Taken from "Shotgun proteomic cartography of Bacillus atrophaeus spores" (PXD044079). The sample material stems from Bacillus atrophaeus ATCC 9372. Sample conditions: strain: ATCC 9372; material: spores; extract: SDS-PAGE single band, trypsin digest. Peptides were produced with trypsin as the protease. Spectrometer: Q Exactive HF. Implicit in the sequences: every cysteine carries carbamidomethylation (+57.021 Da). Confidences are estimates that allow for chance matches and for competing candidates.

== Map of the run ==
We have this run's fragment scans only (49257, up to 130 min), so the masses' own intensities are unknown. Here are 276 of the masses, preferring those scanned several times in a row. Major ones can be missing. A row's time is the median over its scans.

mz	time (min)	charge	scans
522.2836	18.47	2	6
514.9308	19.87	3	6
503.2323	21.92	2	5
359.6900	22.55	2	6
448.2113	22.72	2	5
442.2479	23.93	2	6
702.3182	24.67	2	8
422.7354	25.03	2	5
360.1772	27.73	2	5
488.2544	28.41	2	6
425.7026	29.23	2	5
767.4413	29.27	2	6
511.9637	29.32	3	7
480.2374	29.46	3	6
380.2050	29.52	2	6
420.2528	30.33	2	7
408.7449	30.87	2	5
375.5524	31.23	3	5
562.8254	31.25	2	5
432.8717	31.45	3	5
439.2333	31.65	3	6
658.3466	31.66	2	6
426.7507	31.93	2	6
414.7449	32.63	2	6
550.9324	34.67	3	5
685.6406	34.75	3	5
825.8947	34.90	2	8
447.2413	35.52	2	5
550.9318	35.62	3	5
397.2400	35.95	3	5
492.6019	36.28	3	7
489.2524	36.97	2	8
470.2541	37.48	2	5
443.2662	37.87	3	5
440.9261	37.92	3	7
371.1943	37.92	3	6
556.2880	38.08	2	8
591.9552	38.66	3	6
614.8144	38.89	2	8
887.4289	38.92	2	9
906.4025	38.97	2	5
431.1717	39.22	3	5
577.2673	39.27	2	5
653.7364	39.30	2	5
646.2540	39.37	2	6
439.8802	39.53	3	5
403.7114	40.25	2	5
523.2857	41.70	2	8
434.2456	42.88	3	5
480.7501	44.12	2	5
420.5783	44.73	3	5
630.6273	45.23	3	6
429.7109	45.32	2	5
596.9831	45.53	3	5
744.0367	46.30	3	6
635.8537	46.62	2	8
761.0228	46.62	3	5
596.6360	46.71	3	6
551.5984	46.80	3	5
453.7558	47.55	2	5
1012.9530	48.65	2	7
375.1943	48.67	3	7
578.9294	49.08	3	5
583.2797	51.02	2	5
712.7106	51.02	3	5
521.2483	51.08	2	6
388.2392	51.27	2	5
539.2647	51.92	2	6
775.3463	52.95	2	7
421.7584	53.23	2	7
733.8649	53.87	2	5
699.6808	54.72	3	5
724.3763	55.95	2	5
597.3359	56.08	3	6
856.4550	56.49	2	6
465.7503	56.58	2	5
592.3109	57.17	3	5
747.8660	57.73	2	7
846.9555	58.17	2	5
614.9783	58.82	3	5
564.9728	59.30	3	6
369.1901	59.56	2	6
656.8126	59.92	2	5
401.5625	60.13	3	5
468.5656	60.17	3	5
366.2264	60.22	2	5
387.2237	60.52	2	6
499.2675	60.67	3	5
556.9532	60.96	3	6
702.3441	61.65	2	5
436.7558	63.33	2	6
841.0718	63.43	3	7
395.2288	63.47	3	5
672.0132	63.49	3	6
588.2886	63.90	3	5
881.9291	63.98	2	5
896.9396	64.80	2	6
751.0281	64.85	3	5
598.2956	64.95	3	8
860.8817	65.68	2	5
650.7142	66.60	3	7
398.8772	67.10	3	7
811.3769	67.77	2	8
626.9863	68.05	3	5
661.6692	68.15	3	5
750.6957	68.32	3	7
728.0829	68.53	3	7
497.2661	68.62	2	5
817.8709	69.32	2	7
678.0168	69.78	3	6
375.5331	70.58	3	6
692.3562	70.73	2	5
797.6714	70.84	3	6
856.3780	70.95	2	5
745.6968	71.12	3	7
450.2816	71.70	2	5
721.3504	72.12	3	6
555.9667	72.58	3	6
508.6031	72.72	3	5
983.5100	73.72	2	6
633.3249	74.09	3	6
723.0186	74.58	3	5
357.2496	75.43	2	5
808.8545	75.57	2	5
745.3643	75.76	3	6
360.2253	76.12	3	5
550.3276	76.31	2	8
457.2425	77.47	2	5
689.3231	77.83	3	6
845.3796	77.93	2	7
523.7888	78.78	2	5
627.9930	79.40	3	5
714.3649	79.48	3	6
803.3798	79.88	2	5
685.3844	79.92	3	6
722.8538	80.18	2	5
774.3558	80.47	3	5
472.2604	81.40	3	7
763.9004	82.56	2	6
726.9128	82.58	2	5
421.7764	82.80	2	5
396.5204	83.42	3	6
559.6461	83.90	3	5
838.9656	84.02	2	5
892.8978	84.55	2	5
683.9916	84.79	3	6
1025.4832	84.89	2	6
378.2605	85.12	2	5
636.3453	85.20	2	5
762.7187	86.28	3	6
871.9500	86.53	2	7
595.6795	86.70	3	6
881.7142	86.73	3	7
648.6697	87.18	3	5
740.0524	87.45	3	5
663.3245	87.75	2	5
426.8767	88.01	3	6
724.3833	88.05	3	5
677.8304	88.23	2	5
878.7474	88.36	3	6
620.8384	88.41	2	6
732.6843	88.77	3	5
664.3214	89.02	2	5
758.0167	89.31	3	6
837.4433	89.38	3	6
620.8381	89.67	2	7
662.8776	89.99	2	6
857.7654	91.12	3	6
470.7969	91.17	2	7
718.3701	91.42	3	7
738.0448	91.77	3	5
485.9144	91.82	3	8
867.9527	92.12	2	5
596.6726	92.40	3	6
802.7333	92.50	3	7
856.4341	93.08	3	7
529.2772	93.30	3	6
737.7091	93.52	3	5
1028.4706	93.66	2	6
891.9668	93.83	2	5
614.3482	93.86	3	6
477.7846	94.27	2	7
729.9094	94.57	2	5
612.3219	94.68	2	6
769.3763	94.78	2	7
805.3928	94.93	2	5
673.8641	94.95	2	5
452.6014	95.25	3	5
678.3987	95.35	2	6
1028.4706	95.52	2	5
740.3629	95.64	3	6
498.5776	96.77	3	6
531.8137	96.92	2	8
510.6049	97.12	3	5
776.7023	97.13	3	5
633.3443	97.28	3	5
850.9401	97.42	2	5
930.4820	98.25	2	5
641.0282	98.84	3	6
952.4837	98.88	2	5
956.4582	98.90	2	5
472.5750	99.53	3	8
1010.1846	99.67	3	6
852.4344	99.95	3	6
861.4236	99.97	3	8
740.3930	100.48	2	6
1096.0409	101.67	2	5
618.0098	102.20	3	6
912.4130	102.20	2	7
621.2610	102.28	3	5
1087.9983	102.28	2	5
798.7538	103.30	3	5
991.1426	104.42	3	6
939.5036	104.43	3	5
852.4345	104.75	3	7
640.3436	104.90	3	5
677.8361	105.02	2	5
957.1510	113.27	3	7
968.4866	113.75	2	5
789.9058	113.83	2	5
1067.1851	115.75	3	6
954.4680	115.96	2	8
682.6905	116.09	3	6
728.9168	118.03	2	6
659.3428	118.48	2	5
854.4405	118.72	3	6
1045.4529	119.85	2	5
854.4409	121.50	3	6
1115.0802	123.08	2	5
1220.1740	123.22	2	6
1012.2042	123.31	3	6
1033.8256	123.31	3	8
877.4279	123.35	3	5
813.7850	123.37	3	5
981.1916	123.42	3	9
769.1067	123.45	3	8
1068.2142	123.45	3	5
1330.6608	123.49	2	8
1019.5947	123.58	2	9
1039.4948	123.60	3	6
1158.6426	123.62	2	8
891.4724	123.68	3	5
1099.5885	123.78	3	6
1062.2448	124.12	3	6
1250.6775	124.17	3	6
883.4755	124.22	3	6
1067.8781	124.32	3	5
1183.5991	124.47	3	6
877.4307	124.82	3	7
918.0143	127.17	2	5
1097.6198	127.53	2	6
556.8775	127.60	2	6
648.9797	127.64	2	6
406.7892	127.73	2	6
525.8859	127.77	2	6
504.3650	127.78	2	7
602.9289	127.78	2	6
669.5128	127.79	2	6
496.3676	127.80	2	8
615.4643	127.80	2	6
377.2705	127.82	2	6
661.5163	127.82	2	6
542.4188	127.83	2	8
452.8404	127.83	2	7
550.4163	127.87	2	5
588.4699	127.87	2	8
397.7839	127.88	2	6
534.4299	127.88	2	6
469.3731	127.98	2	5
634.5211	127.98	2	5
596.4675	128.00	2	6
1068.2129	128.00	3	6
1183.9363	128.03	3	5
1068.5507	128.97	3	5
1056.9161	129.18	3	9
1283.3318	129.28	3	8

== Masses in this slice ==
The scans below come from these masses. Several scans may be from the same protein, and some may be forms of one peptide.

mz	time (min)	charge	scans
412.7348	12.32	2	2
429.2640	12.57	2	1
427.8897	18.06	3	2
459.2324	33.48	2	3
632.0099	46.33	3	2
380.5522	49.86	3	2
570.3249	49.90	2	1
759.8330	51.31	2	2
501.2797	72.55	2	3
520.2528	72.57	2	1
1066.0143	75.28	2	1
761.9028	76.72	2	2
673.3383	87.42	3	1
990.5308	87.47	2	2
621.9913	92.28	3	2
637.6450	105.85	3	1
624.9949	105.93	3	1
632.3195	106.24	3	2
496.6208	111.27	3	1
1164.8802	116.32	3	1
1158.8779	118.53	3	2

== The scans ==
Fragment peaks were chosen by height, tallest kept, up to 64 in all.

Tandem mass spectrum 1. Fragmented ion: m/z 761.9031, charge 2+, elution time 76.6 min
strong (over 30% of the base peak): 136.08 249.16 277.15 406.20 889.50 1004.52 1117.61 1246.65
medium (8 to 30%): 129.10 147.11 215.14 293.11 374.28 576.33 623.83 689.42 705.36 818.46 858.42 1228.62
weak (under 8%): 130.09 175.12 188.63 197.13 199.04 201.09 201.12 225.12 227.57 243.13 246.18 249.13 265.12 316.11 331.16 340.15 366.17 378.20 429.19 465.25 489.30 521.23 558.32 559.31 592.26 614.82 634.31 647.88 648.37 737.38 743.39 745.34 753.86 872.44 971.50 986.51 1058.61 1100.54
Proposed peptide: LYEIDAELSDKVK (99%)
From: Polyribonucleotide nucleotidyltransferase (pnp, A0ABM5LWP3)
Ions assigned:
| m/z | ion |
|---|---|
| 147.11 | y1 |
| 246.18 | y2 |
| 374.28 | y3 |
| 489.30 | y4 |
| 576.33 | y5 |
| 689.42 | y6 |
| 818.46 | y7 |
| 889.50 | y8 |
| 1004.52 | y9 |
| 1117.61 | y10 |
| 559.31 | y10 2+ |
| 1246.65 | y11 |
| 623.83 | y11 2+ |
| 705.36 | y12 2+ |
| 277.15 | b2 |
| 406.20 | b3 |
| 634.31 | b5 |
| 129.10 | y1-H2O |
| 130.09 | y1-NH3 |
| 558.32 | y5-H2O |
| 986.51 | y9-H2O |
| 614.82 | y11-H2O 2+ |
| 249.16 | a2 |
| 378.20 | a3 |
| 201.09 | AE internal |
| 201.12 | LS internal |
| 215.14 | EI-CO internal |
| 225.12 | EI-H2O internal |
| 243.13 | EI internal |
| 265.12 | YE-CO internal |
| 293.11 | YE internal |
| 316.11 | DAE internal |
| 331.16 | SDK internal |
| 429.19 | EIDA internal |
| 136.08 | imm(Y) |

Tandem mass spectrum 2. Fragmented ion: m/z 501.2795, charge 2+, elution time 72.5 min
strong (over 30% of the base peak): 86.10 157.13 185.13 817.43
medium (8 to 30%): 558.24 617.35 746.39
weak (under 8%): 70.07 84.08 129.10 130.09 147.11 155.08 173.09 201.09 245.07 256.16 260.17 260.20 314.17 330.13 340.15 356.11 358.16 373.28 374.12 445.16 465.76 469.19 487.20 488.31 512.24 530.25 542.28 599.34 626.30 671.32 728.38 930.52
Proposed peptide: ALAEEDLLK (99%)
From: Polyribonucleotide nucleotidyltransferase (pnp, A0ABM5LWP3)
Ions assigned:
| m/z | ion |
|---|---|
| 147.11 | y1 |
| 260.20 | y2 |
| 373.28 | y3 |
| 488.31 | y4 |
| 617.35 | y5 |
| 746.39 | y6 |
| 817.43 | y7 |
| 465.76 | y8 2+ |
| 185.13 | b2 |
| 256.16 | b3 |
| 129.10 | y1-H2O |
| 130.09 | y1-NH3 |
| 599.34 | y5-H2O |
| 728.38 | y6-H2O |
| 157.13 | a2 |
| 173.09 | AE-CO internal |
| 201.09 | AE internal |
| 245.07 | ED internal |
| 314.17 | LAE internal |
| 330.13 | AEE internal |
| 340.15 | EDL-H2O internal |
| 356.11 | EED-H2O internal |
| 358.16 | EDL internal |
| 374.12 | EED internal |
| 445.16 | AEED internal |
| 487.20 | EEDL internal |
| 84.08 | imm(K-NH3) |
| 86.10 | imm(L/I) |

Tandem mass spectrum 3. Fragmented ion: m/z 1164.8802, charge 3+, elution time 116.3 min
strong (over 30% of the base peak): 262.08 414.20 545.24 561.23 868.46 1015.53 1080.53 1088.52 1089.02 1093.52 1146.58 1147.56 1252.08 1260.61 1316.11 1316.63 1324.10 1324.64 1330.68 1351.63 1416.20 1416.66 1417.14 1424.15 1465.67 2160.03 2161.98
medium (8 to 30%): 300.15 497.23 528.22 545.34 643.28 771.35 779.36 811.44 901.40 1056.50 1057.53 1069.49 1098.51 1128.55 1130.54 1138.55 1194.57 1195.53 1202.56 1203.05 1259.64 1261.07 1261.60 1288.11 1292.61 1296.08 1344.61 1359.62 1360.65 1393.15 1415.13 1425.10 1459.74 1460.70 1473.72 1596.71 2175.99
Proposed peptide: DAINM(ox)VEAGADEVPEETMLEAIMFGHEEIKR picked at isotope +2 (85%) or DAINMVEAGADEVPEETM(ox)LEAIMFGHEEIKR picked at isotope +2 (10%)
From: Polyribonucleotide nucleotidyltransferase (pnp, A0ABM5LWP3)
Ions assigned under the best match:
| m/z | ion |
|---|---|
| 545.34 | y4 |
| 811.44 | y6 |
| 868.46 | y7 |
| 1015.53 | y8 |
| 1146.58 | y9 |
| 1259.64 | y10 |
| 1330.68 | y11 |
| 1459.74 | y12 |
| 2160.03 | y18 |
| 1080.53 | y18 2+ |
| 1194.57 | y20 2+ |
| 1252.08 | y21 2+ |
| 1316.11 | y23 2+ |
| 1351.63 | y24 2+ |
| 1465.67 | y26 2+ |
| 300.15 | b3 |
| 414.20 | b4 |
| 561.23 | b5 |
| 1128.55 | y9-H2O |
| 497.23 | b5-CH4SO |
| 643.28 | b6-NH3 |
| 771.35 | b7-H2O |

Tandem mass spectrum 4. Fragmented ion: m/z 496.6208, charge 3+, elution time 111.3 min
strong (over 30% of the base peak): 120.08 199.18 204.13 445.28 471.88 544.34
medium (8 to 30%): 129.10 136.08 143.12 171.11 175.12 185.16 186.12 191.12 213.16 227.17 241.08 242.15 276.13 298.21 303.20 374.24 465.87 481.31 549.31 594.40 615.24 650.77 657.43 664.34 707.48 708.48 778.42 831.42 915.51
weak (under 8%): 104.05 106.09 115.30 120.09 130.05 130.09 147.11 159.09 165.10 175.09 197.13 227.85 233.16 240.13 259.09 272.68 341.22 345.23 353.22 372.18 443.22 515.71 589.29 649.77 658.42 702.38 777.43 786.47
Proposed peptide: LIAFQEEIVAAVGK (99%)
From: Polyribonucleotide nucleotidyltransferase (pnp, A0ABM5LWP3)
Ions assigned:
| m/z | ion |
|---|---|
| 147.11 | y1 |
| 204.13 | y2 |
| 303.20 | y3 |
| 374.24 | y4 |
| 544.34 | y6 |
| 272.68 | y6 2+ |
| 657.43 | y7 |
| 786.47 | y8 |
| 915.51 | y9 |
| 227.17 | b2 |
| 298.21 | b3 |
| 445.28 | b4 |
| 702.38 | b6 |
| 831.42 | b7 |
| 129.10 | y1-H2O |
| 130.09 | y1-NH3 |
| 186.12 | y2-H2O |
| 199.18 | a2 |
| 143.12 | VA-CO internal |
| 171.11 | VA internal |
| 185.16 | IV-CO internal |
| 213.16 | IV internal |
| 241.08 | EE-H2O internal |
| 242.15 | VAA internal |
| 259.09 | EE internal |
| 276.13 | FQ internal |
| 341.22 | VAAV internal |
| 372.18 | EEI internal |
| 120.08 | imm(F) |
Probably mixed in: KPAALIILDGFGLR [z=3] - y1 175.12, y3 345.23, b5 481.31, y5 549.31, b6 594.40, y6 664.34, b7 707.48

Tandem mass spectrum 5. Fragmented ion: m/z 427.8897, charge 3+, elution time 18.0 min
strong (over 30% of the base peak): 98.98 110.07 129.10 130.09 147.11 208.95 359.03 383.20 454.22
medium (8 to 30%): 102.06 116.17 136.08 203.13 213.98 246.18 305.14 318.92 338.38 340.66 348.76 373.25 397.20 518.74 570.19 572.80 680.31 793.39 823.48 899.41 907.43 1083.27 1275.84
Proposed peptide: HAREDAINEVK (99%)
From: Polyribonucleotide nucleotidyltransferase (pnp, A0ABM5LWP3)
Ions assigned:
| m/z | ion |
|---|---|
| 147.11 | y1 |
| 246.18 | y2 |
| 572.80 | y10 2+ |
| 305.14 | b5 2+ |
| 680.31 | b6 |
| 340.66 | b6 2+ |
| 793.39 | b7 |
| 397.20 | b7 2+ |
| 907.43 | b8 |
| 454.22 | b8 2+ |
| 518.74 | b9 2+ |
| 129.10 | y1-H2O |
| 130.09 | y1-NH3 |
| 102.06 | imm(E) |
| 110.07 | imm(H) |

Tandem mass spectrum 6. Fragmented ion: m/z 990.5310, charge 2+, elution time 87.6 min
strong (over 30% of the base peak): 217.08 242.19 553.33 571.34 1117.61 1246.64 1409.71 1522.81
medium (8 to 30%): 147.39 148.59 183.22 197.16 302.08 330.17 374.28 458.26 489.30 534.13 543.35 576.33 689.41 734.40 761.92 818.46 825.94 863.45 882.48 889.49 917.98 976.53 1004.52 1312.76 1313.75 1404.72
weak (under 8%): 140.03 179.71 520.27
Compared with scan 1, this peptide measures about 457.26 Da heavier. The peaks in common include scan 1's y4, y5, y6, y7, y8, y9, y10 and y11. Shifted by that mass: that scan's b2 to 734.40 (b6 here), b3 to 863.45 (b7 here).
Proposed peptide: SEIKLYEIDAELSDKVK (99%)
From: Polyribonucleotide nucleotidyltransferase (pnp, A0ABM5LWP3)
Ions assigned:
| m/z | ion |
|---|---|
| 374.28 | y3 |
| 489.30 | y4 |
| 576.33 | y5 |
| 689.41 | y6 |
| 818.46 | y7 |
| 889.49 | y8 |
| 1004.52 | y9 |
| 1117.61 | y10 |
| 1246.64 | y11 |
| 1409.71 | y12 |
| 1522.81 | y13 |
| 761.92 | y13 2+ |
| 825.94 | y14 2+ |
| 882.48 | y15 2+ |
| 217.08 | b2 |
| 330.17 | b3 |
| 458.26 | b4 |
| 571.34 | b5 |
| 734.40 | b6 |
| 863.45 | b7 |
| 976.53 | b8 |
| 1404.72 | b12 |
| 553.33 | b5-H2O |
| 543.35 | a5 |
| 242.19 | IK internal |

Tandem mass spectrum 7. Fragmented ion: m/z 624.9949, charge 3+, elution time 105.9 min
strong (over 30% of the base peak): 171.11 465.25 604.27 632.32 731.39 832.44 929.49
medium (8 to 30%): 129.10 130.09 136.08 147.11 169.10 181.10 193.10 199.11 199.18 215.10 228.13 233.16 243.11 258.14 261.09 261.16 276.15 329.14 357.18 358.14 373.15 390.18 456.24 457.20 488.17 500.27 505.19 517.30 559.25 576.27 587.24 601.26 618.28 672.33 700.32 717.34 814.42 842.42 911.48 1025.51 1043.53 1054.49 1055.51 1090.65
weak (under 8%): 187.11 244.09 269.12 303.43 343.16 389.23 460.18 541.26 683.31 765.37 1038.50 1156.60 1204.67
Proposed peptide: VDNQFIINPTVDQLEK (99%)
From: Polyribonucleotide nucleotidyltransferase (pnp, A0ABM5LWP3)
Ions assigned:
| m/z | ion |
|---|---|
| 147.11 | y1 |
| 276.15 | y2 |
| 389.23 | y3 |
| 517.30 | y4 |
| 632.32 | y5 |
| 731.39 | y6 |
| 832.44 | y7 |
| 929.49 | y8 |
| 465.25 | y8 2+ |
| 1043.53 | y9 |
| 1156.60 | y10 |
| 215.10 | b2 |
| 329.14 | b3 |
| 457.20 | b4 |
| 604.27 | b5 |
| 129.10 | y1-H2O |
| 130.09 | y1-NH3 |
| 258.14 | y2-H2O |
| 500.27 | y4-NH3 |
| 814.42 | y7-H2O |
| 911.48 | y8-H2O |
| 456.24 | y8-H2O 2+ |
| 587.24 | b5-NH3 |
| 700.32 | b6-NH3 |
| 187.11 | a2 |
| 171.11 | PT-CO internal |
| 181.10 | PT-H2O internal |
| 199.11 | PT internal |
| 228.13 | IN internal |
| 233.16 | FI-CO internal |
| 243.11 | NQ internal |
| 244.09 | DQ internal |
| 261.16 | FI internal |
| 343.16 | VDQ internal |
| 357.18 | DQL internal |
| 358.14 | DNQ internal |
| 390.18 | NQF internal |
| 541.26 | PTVDQ internal |

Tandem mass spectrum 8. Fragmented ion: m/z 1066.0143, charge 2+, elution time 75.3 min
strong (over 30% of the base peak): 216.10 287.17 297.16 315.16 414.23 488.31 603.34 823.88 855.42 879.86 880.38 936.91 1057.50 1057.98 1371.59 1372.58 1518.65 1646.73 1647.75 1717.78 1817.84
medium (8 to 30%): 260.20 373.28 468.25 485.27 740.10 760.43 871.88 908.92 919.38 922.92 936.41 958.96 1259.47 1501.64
Proposed peptide: NTVVAKFEEEEHDDDIIK (99%)
From: Polyribonucleotide nucleotidyltransferase (pnp, A0ABM5LWP3)
Ions assigned:
| m/z | ion |
|---|---|
| 260.20 | y2 |
| 373.28 | y3 |
| 488.31 | y4 |
| 603.34 | y5 |
| 855.42 | y7 |
| 1371.59 | y11 |
| 1518.65 | y12 |
| 1646.73 | y13 |
| 823.88 | y13 2+ |
| 1717.78 | y14 |
| 908.92 | y15 2+ |
| 216.10 | b2 |
| 315.16 | b3 |
| 414.23 | b4 |
| 485.27 | b5 |
| 760.43 | b7 |
| 879.86 | b15 2+ |
| 936.41 | b16 2+ |
| 1501.64 | y12-NH3 |
| 297.16 | b3-H2O |
| 287.17 | a3 |
| 1057.50 | parent-NH3 2+ |
| 936.91 | b16 2+ M+1 |

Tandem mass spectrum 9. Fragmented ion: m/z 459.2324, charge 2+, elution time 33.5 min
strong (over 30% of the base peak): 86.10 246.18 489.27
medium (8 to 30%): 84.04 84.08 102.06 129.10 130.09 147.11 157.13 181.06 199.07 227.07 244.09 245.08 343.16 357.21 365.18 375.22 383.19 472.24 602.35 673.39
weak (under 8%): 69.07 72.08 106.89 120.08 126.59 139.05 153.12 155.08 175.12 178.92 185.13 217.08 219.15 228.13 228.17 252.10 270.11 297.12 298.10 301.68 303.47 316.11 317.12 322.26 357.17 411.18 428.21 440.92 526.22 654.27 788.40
Relative to scan 5, this peptide measures about 364.20 Da lighter. The peaks in common include scan 5's y1 and y2. Shifted by that mass: that scan's b6 to 316.11 (b3 here).
Proposed peptide: EDAINEVK (99%)
From: Polyribonucleotide nucleotidyltransferase (pnp, A0ABM5LWP3)
Ions assigned:
| m/z | ion |
|---|---|
| 147.11 | y1 |
| 246.18 | y2 |
| 375.22 | y3 |
| 489.27 | y4 |
| 602.35 | y5 |
| 301.68 | y5 2+ |
| 673.39 | y6 |
| 245.08 | b2 |
| 316.11 | b3 |
| 129.10 | y1-H2O |
| 130.09 | y1-NH3 |
| 228.17 | y2-H2O |
| 357.21 | y3-H2O |
| 472.24 | y4-NH3 |
| 227.07 | b2-H2O |
| 298.10 | b3-H2O |
| 411.18 | b4-H2O |
| 654.27 | b6-H2O |
| 102.06 | a1 |
| 217.08 | a2 |
| 157.13 | AI-CO internal |
| 185.13 | AI internal |
| 228.13 | IN internal |
| 244.09 | NE internal |
| 343.16 | NEV internal |
| 428.21 | AINE internal |
| 72.08 | imm(V) |
| 84.04 | imm(E-H2O) |
| 84.08 | imm(K-NH3) |
| 86.10 | imm(L/I) |

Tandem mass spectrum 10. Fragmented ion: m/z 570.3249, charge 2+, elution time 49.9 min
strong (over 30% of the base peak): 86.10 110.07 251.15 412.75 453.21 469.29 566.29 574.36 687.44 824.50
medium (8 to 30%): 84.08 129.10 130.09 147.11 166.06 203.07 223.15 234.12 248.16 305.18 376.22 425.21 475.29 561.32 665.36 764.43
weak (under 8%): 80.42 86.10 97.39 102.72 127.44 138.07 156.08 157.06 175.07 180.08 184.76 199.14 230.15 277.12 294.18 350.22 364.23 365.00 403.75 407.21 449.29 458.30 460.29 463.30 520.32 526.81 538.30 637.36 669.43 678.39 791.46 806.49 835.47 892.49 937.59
Proposed peptide: SDIHLVVAGTK (99%)
From: Polyribonucleotide nucleotidyltransferase (pnp, A0ABM5LWP3)
Ions assigned:
| m/z | ion |
|---|---|
| 147.11 | y1 |
| 248.16 | y2 |
| 305.18 | y3 |
| 376.22 | y4 |
| 475.29 | y5 |
| 574.36 | y6 |
| 687.44 | y7 |
| 824.50 | y8 |
| 412.75 | y8 2+ |
| 937.59 | y9 |
| 469.29 | y9 2+ |
| 526.81 | y10 2+ |
| 203.07 | b2 |
| 453.21 | b4 |
| 566.29 | b5 |
| 665.36 | b6 |
| 764.43 | b7 |
| 835.47 | b8 |
| 892.49 | b9 |
| 129.10 | y1-H2O |
| 130.09 | y1-NH3 |
| 230.15 | y2-H2O |
| 669.43 | y7-H2O |
| 806.49 | y8-H2O |
| 403.75 | y8-H2O 2+ |
| 460.29 | y9-H2O 2+ |
| 175.07 | a2 |
| 425.21 | a4 |
| 561.32 | parent-H2O 2+ |
| 199.14 | VV internal |
| 223.15 | IH-CO internal |
| 251.15 | IH internal |
| 350.22 | HLV internal |
| 364.23 | IHL internal |
| 449.29 | HLVV internal |
| 463.30 | IHLV internal |
| 84.08 | imm(K-NH3) |
| 86.10 | imm(L/I) |
| 110.07 | imm(H) |

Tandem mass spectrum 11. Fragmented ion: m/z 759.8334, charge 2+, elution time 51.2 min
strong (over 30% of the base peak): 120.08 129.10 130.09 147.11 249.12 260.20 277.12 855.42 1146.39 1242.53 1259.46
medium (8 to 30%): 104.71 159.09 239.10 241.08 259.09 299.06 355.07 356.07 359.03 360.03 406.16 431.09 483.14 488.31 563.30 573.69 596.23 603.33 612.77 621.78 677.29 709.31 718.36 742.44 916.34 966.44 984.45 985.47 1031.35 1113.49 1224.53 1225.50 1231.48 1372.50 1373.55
Relative to scan 8, the neutral mass is about 612.36 Da lighter. Shared peaks include scan 8's y2, y4, y5 and y7. Moved by the same mass, divided by the ion's charge: that scan's b15 2+ to 573.69 (b9 2+ here).
Proposed peptide: FEEEEHDDDIIK (99%)
From: Polyribonucleotide nucleotidyltransferase (pnp, A0ABM5LWP3)
Ions assigned:
| m/z | ion |
|---|---|
| 147.11 | y1 |
| 260.20 | y2 |
| 488.31 | y4 |
| 603.33 | y5 |
| 718.36 | y6 |
| 855.42 | y7 |
| 984.45 | y8 |
| 1113.49 | y9 |
| 1242.53 | y10 |
| 621.78 | y10 2+ |
| 277.12 | b2 |
| 406.16 | b3 |
| 916.34 | b7 |
| 1031.35 | b8 |
| 1146.39 | b9 |
| 573.69 | b9 2+ |
| 1259.46 | b10 |
| 129.10 | y1-H2O |
| 130.09 | y1-NH3 |
| 966.44 | y8-H2O |
| 1224.53 | y10-H2O |
| 612.77 | y10-H2O 2+ |
| 677.29 | y11-H2O 2+ |
| 249.12 | a2 |
| 1231.48 | a10 |
| 241.08 | EE-H2O internal |
| 259.09 | EE internal |
| 120.08 | imm(F) |

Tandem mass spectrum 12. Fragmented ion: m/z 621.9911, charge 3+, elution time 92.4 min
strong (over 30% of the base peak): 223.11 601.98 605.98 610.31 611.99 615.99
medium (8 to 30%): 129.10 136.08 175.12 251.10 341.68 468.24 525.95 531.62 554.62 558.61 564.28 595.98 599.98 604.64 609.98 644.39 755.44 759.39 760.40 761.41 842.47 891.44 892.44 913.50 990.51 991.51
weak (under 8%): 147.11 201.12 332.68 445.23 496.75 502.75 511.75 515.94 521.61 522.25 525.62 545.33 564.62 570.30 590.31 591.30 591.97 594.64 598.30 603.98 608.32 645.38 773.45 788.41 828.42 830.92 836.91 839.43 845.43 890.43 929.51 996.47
Proposed peptide: unknown

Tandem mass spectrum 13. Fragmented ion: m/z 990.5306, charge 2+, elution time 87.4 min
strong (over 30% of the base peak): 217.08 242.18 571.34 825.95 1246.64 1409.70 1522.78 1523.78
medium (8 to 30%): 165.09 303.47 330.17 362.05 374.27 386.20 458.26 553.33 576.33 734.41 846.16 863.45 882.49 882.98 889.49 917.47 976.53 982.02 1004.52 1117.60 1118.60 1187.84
Same precursor as scan 6 and at about the same time. The peaks in common include that scan's y8, y9, y10, y11, y12, y13, y14 2+ and y15 2+.
Proposed peptide: SEIKLYEIDAELSDKVK (99%)
From: Polyribonucleotide nucleotidyltransferase (pnp, A0ABM5LWP3)
Ions assigned:
| m/z | ion |
|---|---|
| 374.27 | y3 |
| 576.33 | y5 |
| 889.49 | y8 |
| 1004.52 | y9 |
| 1117.60 | y10 |
| 1246.64 | y11 |
| 1409.70 | y12 |
| 1522.78 | y13 |
| 825.95 | y14 2+ |
| 882.49 | y15 2+ |
| 217.08 | b2 |
| 330.17 | b3 |
| 458.26 | b4 |
| 571.34 | b5 |
| 734.41 | b6 |
| 863.45 | b7 |
| 976.53 | b8 |
| 917.47 | b16 2+ |
| 553.33 | b5-H2O |
| 982.02 | parent-NH3 2+ |
| 242.18 | IK internal |
| 1118.60 | y10 M+1 |
| 1523.78 | y13 M+1 |

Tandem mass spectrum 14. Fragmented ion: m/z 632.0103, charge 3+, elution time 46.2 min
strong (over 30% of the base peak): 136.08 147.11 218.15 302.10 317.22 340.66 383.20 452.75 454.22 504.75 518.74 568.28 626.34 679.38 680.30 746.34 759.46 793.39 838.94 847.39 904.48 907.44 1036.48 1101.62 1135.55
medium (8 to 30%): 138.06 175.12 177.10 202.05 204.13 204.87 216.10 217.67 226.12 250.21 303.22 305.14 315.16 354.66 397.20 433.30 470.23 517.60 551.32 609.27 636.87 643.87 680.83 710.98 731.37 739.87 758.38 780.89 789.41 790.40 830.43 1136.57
Compared with scan 5, the neutral mass is about 612.36 Da heavier. Shared peaks include scan 5's b6, b6 2+, b7, b7 2+, b8, b8 2+, b9 2+ and y1.
Proposed peptide: HAREDAINEVKNTVVAK (99%)
From: Polyribonucleotide nucleotidyltransferase (pnp, A0ABM5LWP3)
Ions assigned:
| m/z | ion |
|---|---|
| 147.11 | y1 |
| 218.15 | y2 |
| 317.22 | y3 |
| 759.46 | y7 |
| 1101.62 | y10 |
| 551.32 | y10 2+ |
| 609.27 | b5 |
| 305.14 | b5 2+ |
| 680.30 | b6 |
| 340.66 | b6 2+ |
| 793.39 | b7 |
| 397.20 | b7 2+ |
| 907.44 | b8 |
| 454.22 | b8 2+ |
| 1036.48 | b9 |
| 518.74 | b9 2+ |
| 1135.55 | b10 |
| 568.28 | b10 2+ |
| 739.87 | b13 2+ |
| 789.41 | b14 2+ |
| 838.94 | b15 2+ |
| 680.83 | b12-NH3 2+ |
| 731.37 | b13-NH3 2+ |
| 780.89 | b14-NH3 2+ |
| 830.43 | b15-NH3 2+ |
| 626.34 | parent-NH3 3+ |
| 216.10 | NT internal |
| 315.16 | NTV internal |

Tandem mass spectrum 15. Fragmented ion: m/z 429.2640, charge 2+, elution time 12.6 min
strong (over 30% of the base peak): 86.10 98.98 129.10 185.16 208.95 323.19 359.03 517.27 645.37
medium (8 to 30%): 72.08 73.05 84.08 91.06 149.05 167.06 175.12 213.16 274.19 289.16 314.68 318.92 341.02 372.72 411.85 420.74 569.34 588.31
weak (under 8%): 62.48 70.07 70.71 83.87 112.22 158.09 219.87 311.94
Proposed peptide: LVKNEVR (99%)
From: Polyribonucleotide nucleotidyltransferase (pnp, A0ABM5LWP3)
Ions assigned:
| m/z | ion |
|---|---|
| 175.12 | y1 |
| 274.19 | y2 |
| 517.27 | y4 |
| 645.37 | y5 |
| 323.19 | y5 2+ |
| 372.72 | y6 2+ |
| 213.16 | b2 |
| 158.09 | y1-NH3 |
| 314.68 | y5-NH3 2+ |
| 185.16 | a2 |
| 72.08 | imm(V) |
| 84.08 | imm(K-NH3) |
| 86.10 | imm(L/I) |

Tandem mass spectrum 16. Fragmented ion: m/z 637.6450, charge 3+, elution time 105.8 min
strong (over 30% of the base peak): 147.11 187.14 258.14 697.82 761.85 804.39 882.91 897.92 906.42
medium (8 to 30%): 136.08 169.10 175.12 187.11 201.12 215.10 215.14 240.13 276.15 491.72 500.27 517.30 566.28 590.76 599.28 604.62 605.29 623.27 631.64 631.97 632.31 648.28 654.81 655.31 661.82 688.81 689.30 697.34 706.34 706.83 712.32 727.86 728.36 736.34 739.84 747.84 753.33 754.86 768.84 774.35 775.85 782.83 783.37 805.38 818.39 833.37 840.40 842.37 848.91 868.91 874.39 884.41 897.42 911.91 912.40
Proposed peptide: VDNQFIINPTVDQLEK and a calcium ion in place of two protons (+37.947 Da), position not fixed by the fragments (30%) or other (70%)
From: Polyribonucleotide nucleotidyltransferase (pnp, A0ABM5LWP3), if the peptide is right
Ions assigned:
| m/z | ion |
|---|---|
| 147.11 | y1 |
| 276.15 | y2 |
| 517.30 | y4 |
| 727.86 | y12 2+ |
| 848.91 | y14 2+ |
| 566.28 | y14 3+ |
| 906.42 | y15 2+ |
| 604.62 | y15 3+ |
| 215.10 | b2 |
| 258.14 | y2-H2O |
| 500.27 | y4-NH3 |
| 840.40 | y14-NH3 2+ |
| 897.42 | y15-H2O 2+ |
| 897.92 | y15-NH3 2+ |
| 187.11 | a2 |
| 631.64 | parent-H2O 3+ |
| 631.97 | parent-NH3 3+ |

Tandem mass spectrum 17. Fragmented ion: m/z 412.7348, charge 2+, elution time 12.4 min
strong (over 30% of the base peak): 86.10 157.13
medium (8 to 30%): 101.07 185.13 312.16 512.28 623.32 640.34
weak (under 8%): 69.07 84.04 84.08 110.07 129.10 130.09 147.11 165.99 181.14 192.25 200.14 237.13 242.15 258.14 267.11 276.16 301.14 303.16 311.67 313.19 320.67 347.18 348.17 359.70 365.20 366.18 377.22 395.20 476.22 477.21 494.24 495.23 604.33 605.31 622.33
Proposed peptide: AIQVHEK (99%)
From: Polyribonucleotide nucleotidyltransferase (pnp, A0ABM5LWP3)
Ions assigned:
| m/z | ion |
|---|---|
| 147.11 | y1 |
| 276.16 | y2 |
| 512.28 | y4 |
| 640.34 | y5 |
| 320.67 | y5 2+ |
| 377.22 | y6 2+ |
| 185.13 | b2 |
| 313.19 | b3 |
| 129.10 | y1-H2O |
| 130.09 | y1-NH3 |
| 258.14 | y2-H2O |
| 395.20 | y3-H2O |
| 622.33 | y5-H2O |
| 623.32 | y5-NH3 |
| 311.67 | y5-H2O 2+ |
| 312.16 | y5-NH3 2+ |
| 157.13 | a2 |
| 237.13 | VH internal |
| 242.15 | IQ internal |
| 267.11 | HE internal |
| 348.17 | VHE-H2O internal |
| 365.20 | QVH internal |
| 366.18 | VHE internal |
| 494.24 | QVHE internal |
| 84.04 | imm(E-H2O) |
| 84.08 | imm(K-NH3) |
| 86.10 | imm(L/I) |
| 101.07 | imm(Q) |
| 110.07 | imm(H) |

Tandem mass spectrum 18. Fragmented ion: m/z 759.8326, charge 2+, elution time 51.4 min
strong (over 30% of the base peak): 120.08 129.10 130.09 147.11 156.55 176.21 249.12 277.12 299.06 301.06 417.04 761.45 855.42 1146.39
The same precursor as scan 11 and at about the same time. The peaks in common include that scan's b2, b9, y1 and y7.
Proposed peptide: FEEEEHDDDIIK (90%)
From: Polyribonucleotide nucleotidyltransferase (pnp, A0ABM5LWP3)
Ions assigned:
| m/z | ion |
|---|---|
| 147.11 | y1 |
| 855.42 | y7 |
| 277.12 | b2 |
| 1146.39 | b9 |
| 129.10 | y1-H2O |
| 130.09 | y1-NH3 |
| 249.12 | a2 |
| 120.08 | imm(F) |

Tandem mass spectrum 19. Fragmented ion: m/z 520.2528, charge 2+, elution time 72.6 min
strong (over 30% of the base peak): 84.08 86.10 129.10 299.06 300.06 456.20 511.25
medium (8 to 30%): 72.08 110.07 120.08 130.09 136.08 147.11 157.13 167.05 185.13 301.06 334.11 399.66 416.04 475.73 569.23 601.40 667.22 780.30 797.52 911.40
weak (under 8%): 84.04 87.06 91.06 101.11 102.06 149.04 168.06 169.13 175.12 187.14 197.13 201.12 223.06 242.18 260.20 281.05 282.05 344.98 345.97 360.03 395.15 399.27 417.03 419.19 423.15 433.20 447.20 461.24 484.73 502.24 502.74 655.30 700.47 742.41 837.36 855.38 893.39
Relative to scan 2, this peptide measures about 37.95 Da heavier. Shared peaks include that scan's b2, y1 and y2. Moved by the same mass, divided by the ion's charge: that scan's y7 to 855.38, y8 2+ to 484.73.
Proposed peptide: ALAEEDLLK and a calcium ion in place of two protons (+37.947 Da), position not fixed by the fragments (90%)
From: Polyribonucleotide nucleotidyltransferase (pnp, A0ABM5LWP3)
Ions assigned:
| m/z | ion |
|---|---|
| 147.11 | y1 |
| 260.20 | y2 |
| 855.38 | y7 |
| 484.73 | y8 2+ |
| 185.13 | b2 |
| 423.15 | b4 |
| 667.22 | b6 |
| 780.30 | b7 |
| 893.39 | b8 |
| 129.10 | y1-H2O |
| 130.09 | y1-NH3 |
| 242.18 | y2-H2O |
| 837.36 | y7-H2O |
| 419.19 | y7-H2O 2+ |
| 475.73 | y8-H2O 2+ |
| 157.13 | a2 |
| 511.25 | parent-H2O 2+ |
| 84.04 | imm(E-H2O) |
| 84.08 | imm(K-NH3) |
| 86.10 | imm(L/I) |
| 101.11 | imm(K) |
| 102.06 | imm(E) |

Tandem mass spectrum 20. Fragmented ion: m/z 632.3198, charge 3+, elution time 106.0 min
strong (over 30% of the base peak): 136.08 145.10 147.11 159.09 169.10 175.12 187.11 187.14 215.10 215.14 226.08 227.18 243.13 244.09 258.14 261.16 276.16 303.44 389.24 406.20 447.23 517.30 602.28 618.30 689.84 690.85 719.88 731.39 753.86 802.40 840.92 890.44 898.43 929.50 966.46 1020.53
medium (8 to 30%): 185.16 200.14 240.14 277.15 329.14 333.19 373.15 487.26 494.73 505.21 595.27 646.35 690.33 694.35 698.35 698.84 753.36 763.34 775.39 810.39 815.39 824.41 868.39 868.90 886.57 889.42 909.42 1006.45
Proposed peptide: no reliable match

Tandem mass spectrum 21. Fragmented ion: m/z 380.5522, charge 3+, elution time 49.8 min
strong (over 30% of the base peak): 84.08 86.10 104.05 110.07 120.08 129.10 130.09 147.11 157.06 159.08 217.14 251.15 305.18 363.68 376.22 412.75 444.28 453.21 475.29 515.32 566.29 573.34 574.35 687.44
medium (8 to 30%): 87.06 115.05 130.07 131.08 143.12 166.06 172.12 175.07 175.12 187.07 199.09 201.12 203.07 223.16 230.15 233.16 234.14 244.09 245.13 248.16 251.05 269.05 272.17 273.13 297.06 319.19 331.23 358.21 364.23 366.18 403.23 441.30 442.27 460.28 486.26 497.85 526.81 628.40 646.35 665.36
Same neutral mass as scan 10, at another charge and at about the same time. The peaks in common include scan 10's y2, y3, y4, y5, y6, y7, y8 2+ and y10 2+.
Proposed peptide: SDIHLVVAGTK (99%)
From: Polyribonucleotide nucleotidyltransferase (pnp, A0ABM5LWP3)
Ions assigned:
| m/z | ion |
|---|---|
| 147.11 | y1 |
| 248.16 | y2 |
| 305.18 | y3 |
| 376.22 | y4 |
| 475.29 | y5 |
| 574.35 | y6 |
| 687.44 | y7 |
| 412.75 | y8 2+ |
| 526.81 | y10 2+ |
| 203.07 | b2 |
| 453.21 | b4 |
| 566.29 | b5 |
| 665.36 | b6 |
| 129.10 | y1-H2O |
| 130.09 | y1-NH3 |
| 230.15 | y2-H2O |
| 358.21 | y4-H2O |
| 175.07 | a2 |
| 131.08 | GT-CO internal |
| 159.08 | GT internal |
| 223.16 | IH-CO internal |
| 251.15 | IH internal |
| 364.23 | IHL internal |
| 366.18 | DIH internal |
| 84.08 | imm(K-NH3) |
| 86.10 | imm(L/I) |
| 110.07 | imm(H) |

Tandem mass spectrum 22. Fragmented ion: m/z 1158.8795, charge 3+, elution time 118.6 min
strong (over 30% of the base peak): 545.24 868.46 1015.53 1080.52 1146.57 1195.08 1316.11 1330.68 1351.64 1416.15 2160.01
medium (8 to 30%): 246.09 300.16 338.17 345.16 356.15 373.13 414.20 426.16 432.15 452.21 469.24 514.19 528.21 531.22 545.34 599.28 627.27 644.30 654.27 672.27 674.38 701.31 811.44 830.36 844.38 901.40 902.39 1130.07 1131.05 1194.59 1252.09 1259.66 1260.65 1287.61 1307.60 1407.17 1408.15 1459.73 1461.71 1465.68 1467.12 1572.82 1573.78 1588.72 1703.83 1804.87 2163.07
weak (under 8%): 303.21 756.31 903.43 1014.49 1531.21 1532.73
Proposed peptide: DAINMVEAGADEVPEETMLEAIMFGHEEIKR (99%)
From: Polyribonucleotide nucleotidyltransferase (pnp, A0ABM5LWP3)
Ions assigned:
| m/z | ion |
|---|---|
| 303.21 | y2 |
| 545.34 | y4 |
| 674.38 | y5 |
| 811.44 | y6 |
| 868.46 | y7 |
| 1015.53 | y8 |
| 1146.57 | y9 |
| 1259.66 | y10 |
| 1330.68 | y11 |
| 1459.73 | y12 |
| 1572.82 | y13 |
| 2160.01 | y18 |
| 1080.52 | y18 2+ |
| 1130.07 | y19 2+ |
| 1194.59 | y20 2+ |
| 1252.09 | y21 2+ |
| 1287.61 | y22 2+ |
| 1316.11 | y23 2+ |
| 1351.64 | y24 2+ |
| 1416.15 | y25 2+ |
| 1465.68 | y26 2+ |
| 1531.21 | y27 2+ |
| 300.16 | b3 |
| 414.20 | b4 |
| 545.24 | b5 |
| 644.30 | b6 |
| 844.38 | b8 |
| 901.40 | b9 |
| 1307.60 | y23-NH3 2+ |
| 1407.17 | y25-H2O 2+ |
| 528.21 | b5-NH3 |
| 627.27 | b6-NH3 |
| 756.31 | b7-NH3 |
| 246.09 | NM internal |
| 345.16 | NMV internal |
| 356.15 | PEE internal |
| 373.13 | GADE internal |
| 701.31 | PEETML internal |

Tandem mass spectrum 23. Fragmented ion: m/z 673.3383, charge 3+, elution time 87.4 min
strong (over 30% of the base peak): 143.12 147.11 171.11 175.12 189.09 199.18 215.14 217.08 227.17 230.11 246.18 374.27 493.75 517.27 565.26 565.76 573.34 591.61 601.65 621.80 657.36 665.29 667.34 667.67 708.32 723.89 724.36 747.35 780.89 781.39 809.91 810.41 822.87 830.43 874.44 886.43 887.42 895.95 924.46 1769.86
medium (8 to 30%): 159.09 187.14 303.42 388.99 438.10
Proposed peptide: SEIKLYEIDAELSDKVK and a calcium ion in place of two protons (+37.947 Da), position not fixed by the fragments (40%) or other (60%)
From: Polyribonucleotide nucleotidyltransferase (pnp, A0ABM5LWP3), if the peptide is right
Ions assigned:
| m/z | ion |
|---|---|
| 147.11 | y1 |
| 246.18 | y2 |
| 374.27 | y3 |
| 780.89 | y13 2+ |
| 217.08 | b2 |
| 565.26 | b9 2+ |
| 665.29 | b11 2+ |
| 822.87 | b14 2+ |
| 189.09 | a2 |
| 667.34 | parent-H2O 3+ |
| 667.67 | parent-NH3 3+ |
| 565.76 | b9 2+ M+1 |
| 781.39 | y13 2+ M+1 |

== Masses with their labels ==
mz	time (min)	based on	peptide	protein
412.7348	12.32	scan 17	AIQVHEK	pnp
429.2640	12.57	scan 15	LVKNEVR	pnp
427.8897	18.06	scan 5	HAREDAINEVK	pnp
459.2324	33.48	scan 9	EDAINEVK	pnp
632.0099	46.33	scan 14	HAREDAINEVKNTVVAK	pnp
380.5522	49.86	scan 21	SDIHLVVAGTK	pnp
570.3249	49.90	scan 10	SDIHLVVAGTK	pnp
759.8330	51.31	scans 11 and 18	FEEEEHDDDIIK	pnp
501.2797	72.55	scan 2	ALAEEDLLK	pnp
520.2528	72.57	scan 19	ALAEEDLLK and a calcium ion in place of two protons (+37.947 Da), position not fixed by the fragments	pnp
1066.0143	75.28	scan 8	NTVVAKFEEEEHDDDIIK	pnp
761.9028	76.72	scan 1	LYEIDAELSDKVK	pnp
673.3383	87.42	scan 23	SEIKLYEIDAELSDKVK + a calcium ion in place of two protons (+37.947 Da) (site open) (only a guess)	pnp, if the peptide is right
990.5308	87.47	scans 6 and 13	SEIKLYEIDAELSDKVK	pnp
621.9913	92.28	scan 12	not assigned	-
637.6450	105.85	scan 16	VDNQFIINPTVDQLEK with a calcium ion in place of two protons (+37.947 Da) (unlocalised) (only a guess)	pnp, if the peptide is right
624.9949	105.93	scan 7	VDNQFIINPTVDQLEK	pnp
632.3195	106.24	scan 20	not assigned	-
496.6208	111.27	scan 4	LIAFQEEIVAAVGK	pnp
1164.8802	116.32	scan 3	DAINM(ox)VEAGADEVPEETMLEAIMFGHEEIKR picked at isotope +2 (site uncertain)	pnp
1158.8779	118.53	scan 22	DAINMVEAGADEVPEETMLEAIMFGHEEIKR	pnp

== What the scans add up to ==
- Scans 1, 2, 3, 4, 5, 6, 7, 8, 9, 10, 11, 13, 14, 15, 17, 18, 19, 21 and 22: 14 peptides of Polyribonucleotide nucleotidyltransferase (pnp, A0ABM5LWP3). These scans cover residues 157-228, 231-292 and 301-307 of its 705 residues. Scans 16 and 23 may belong here too.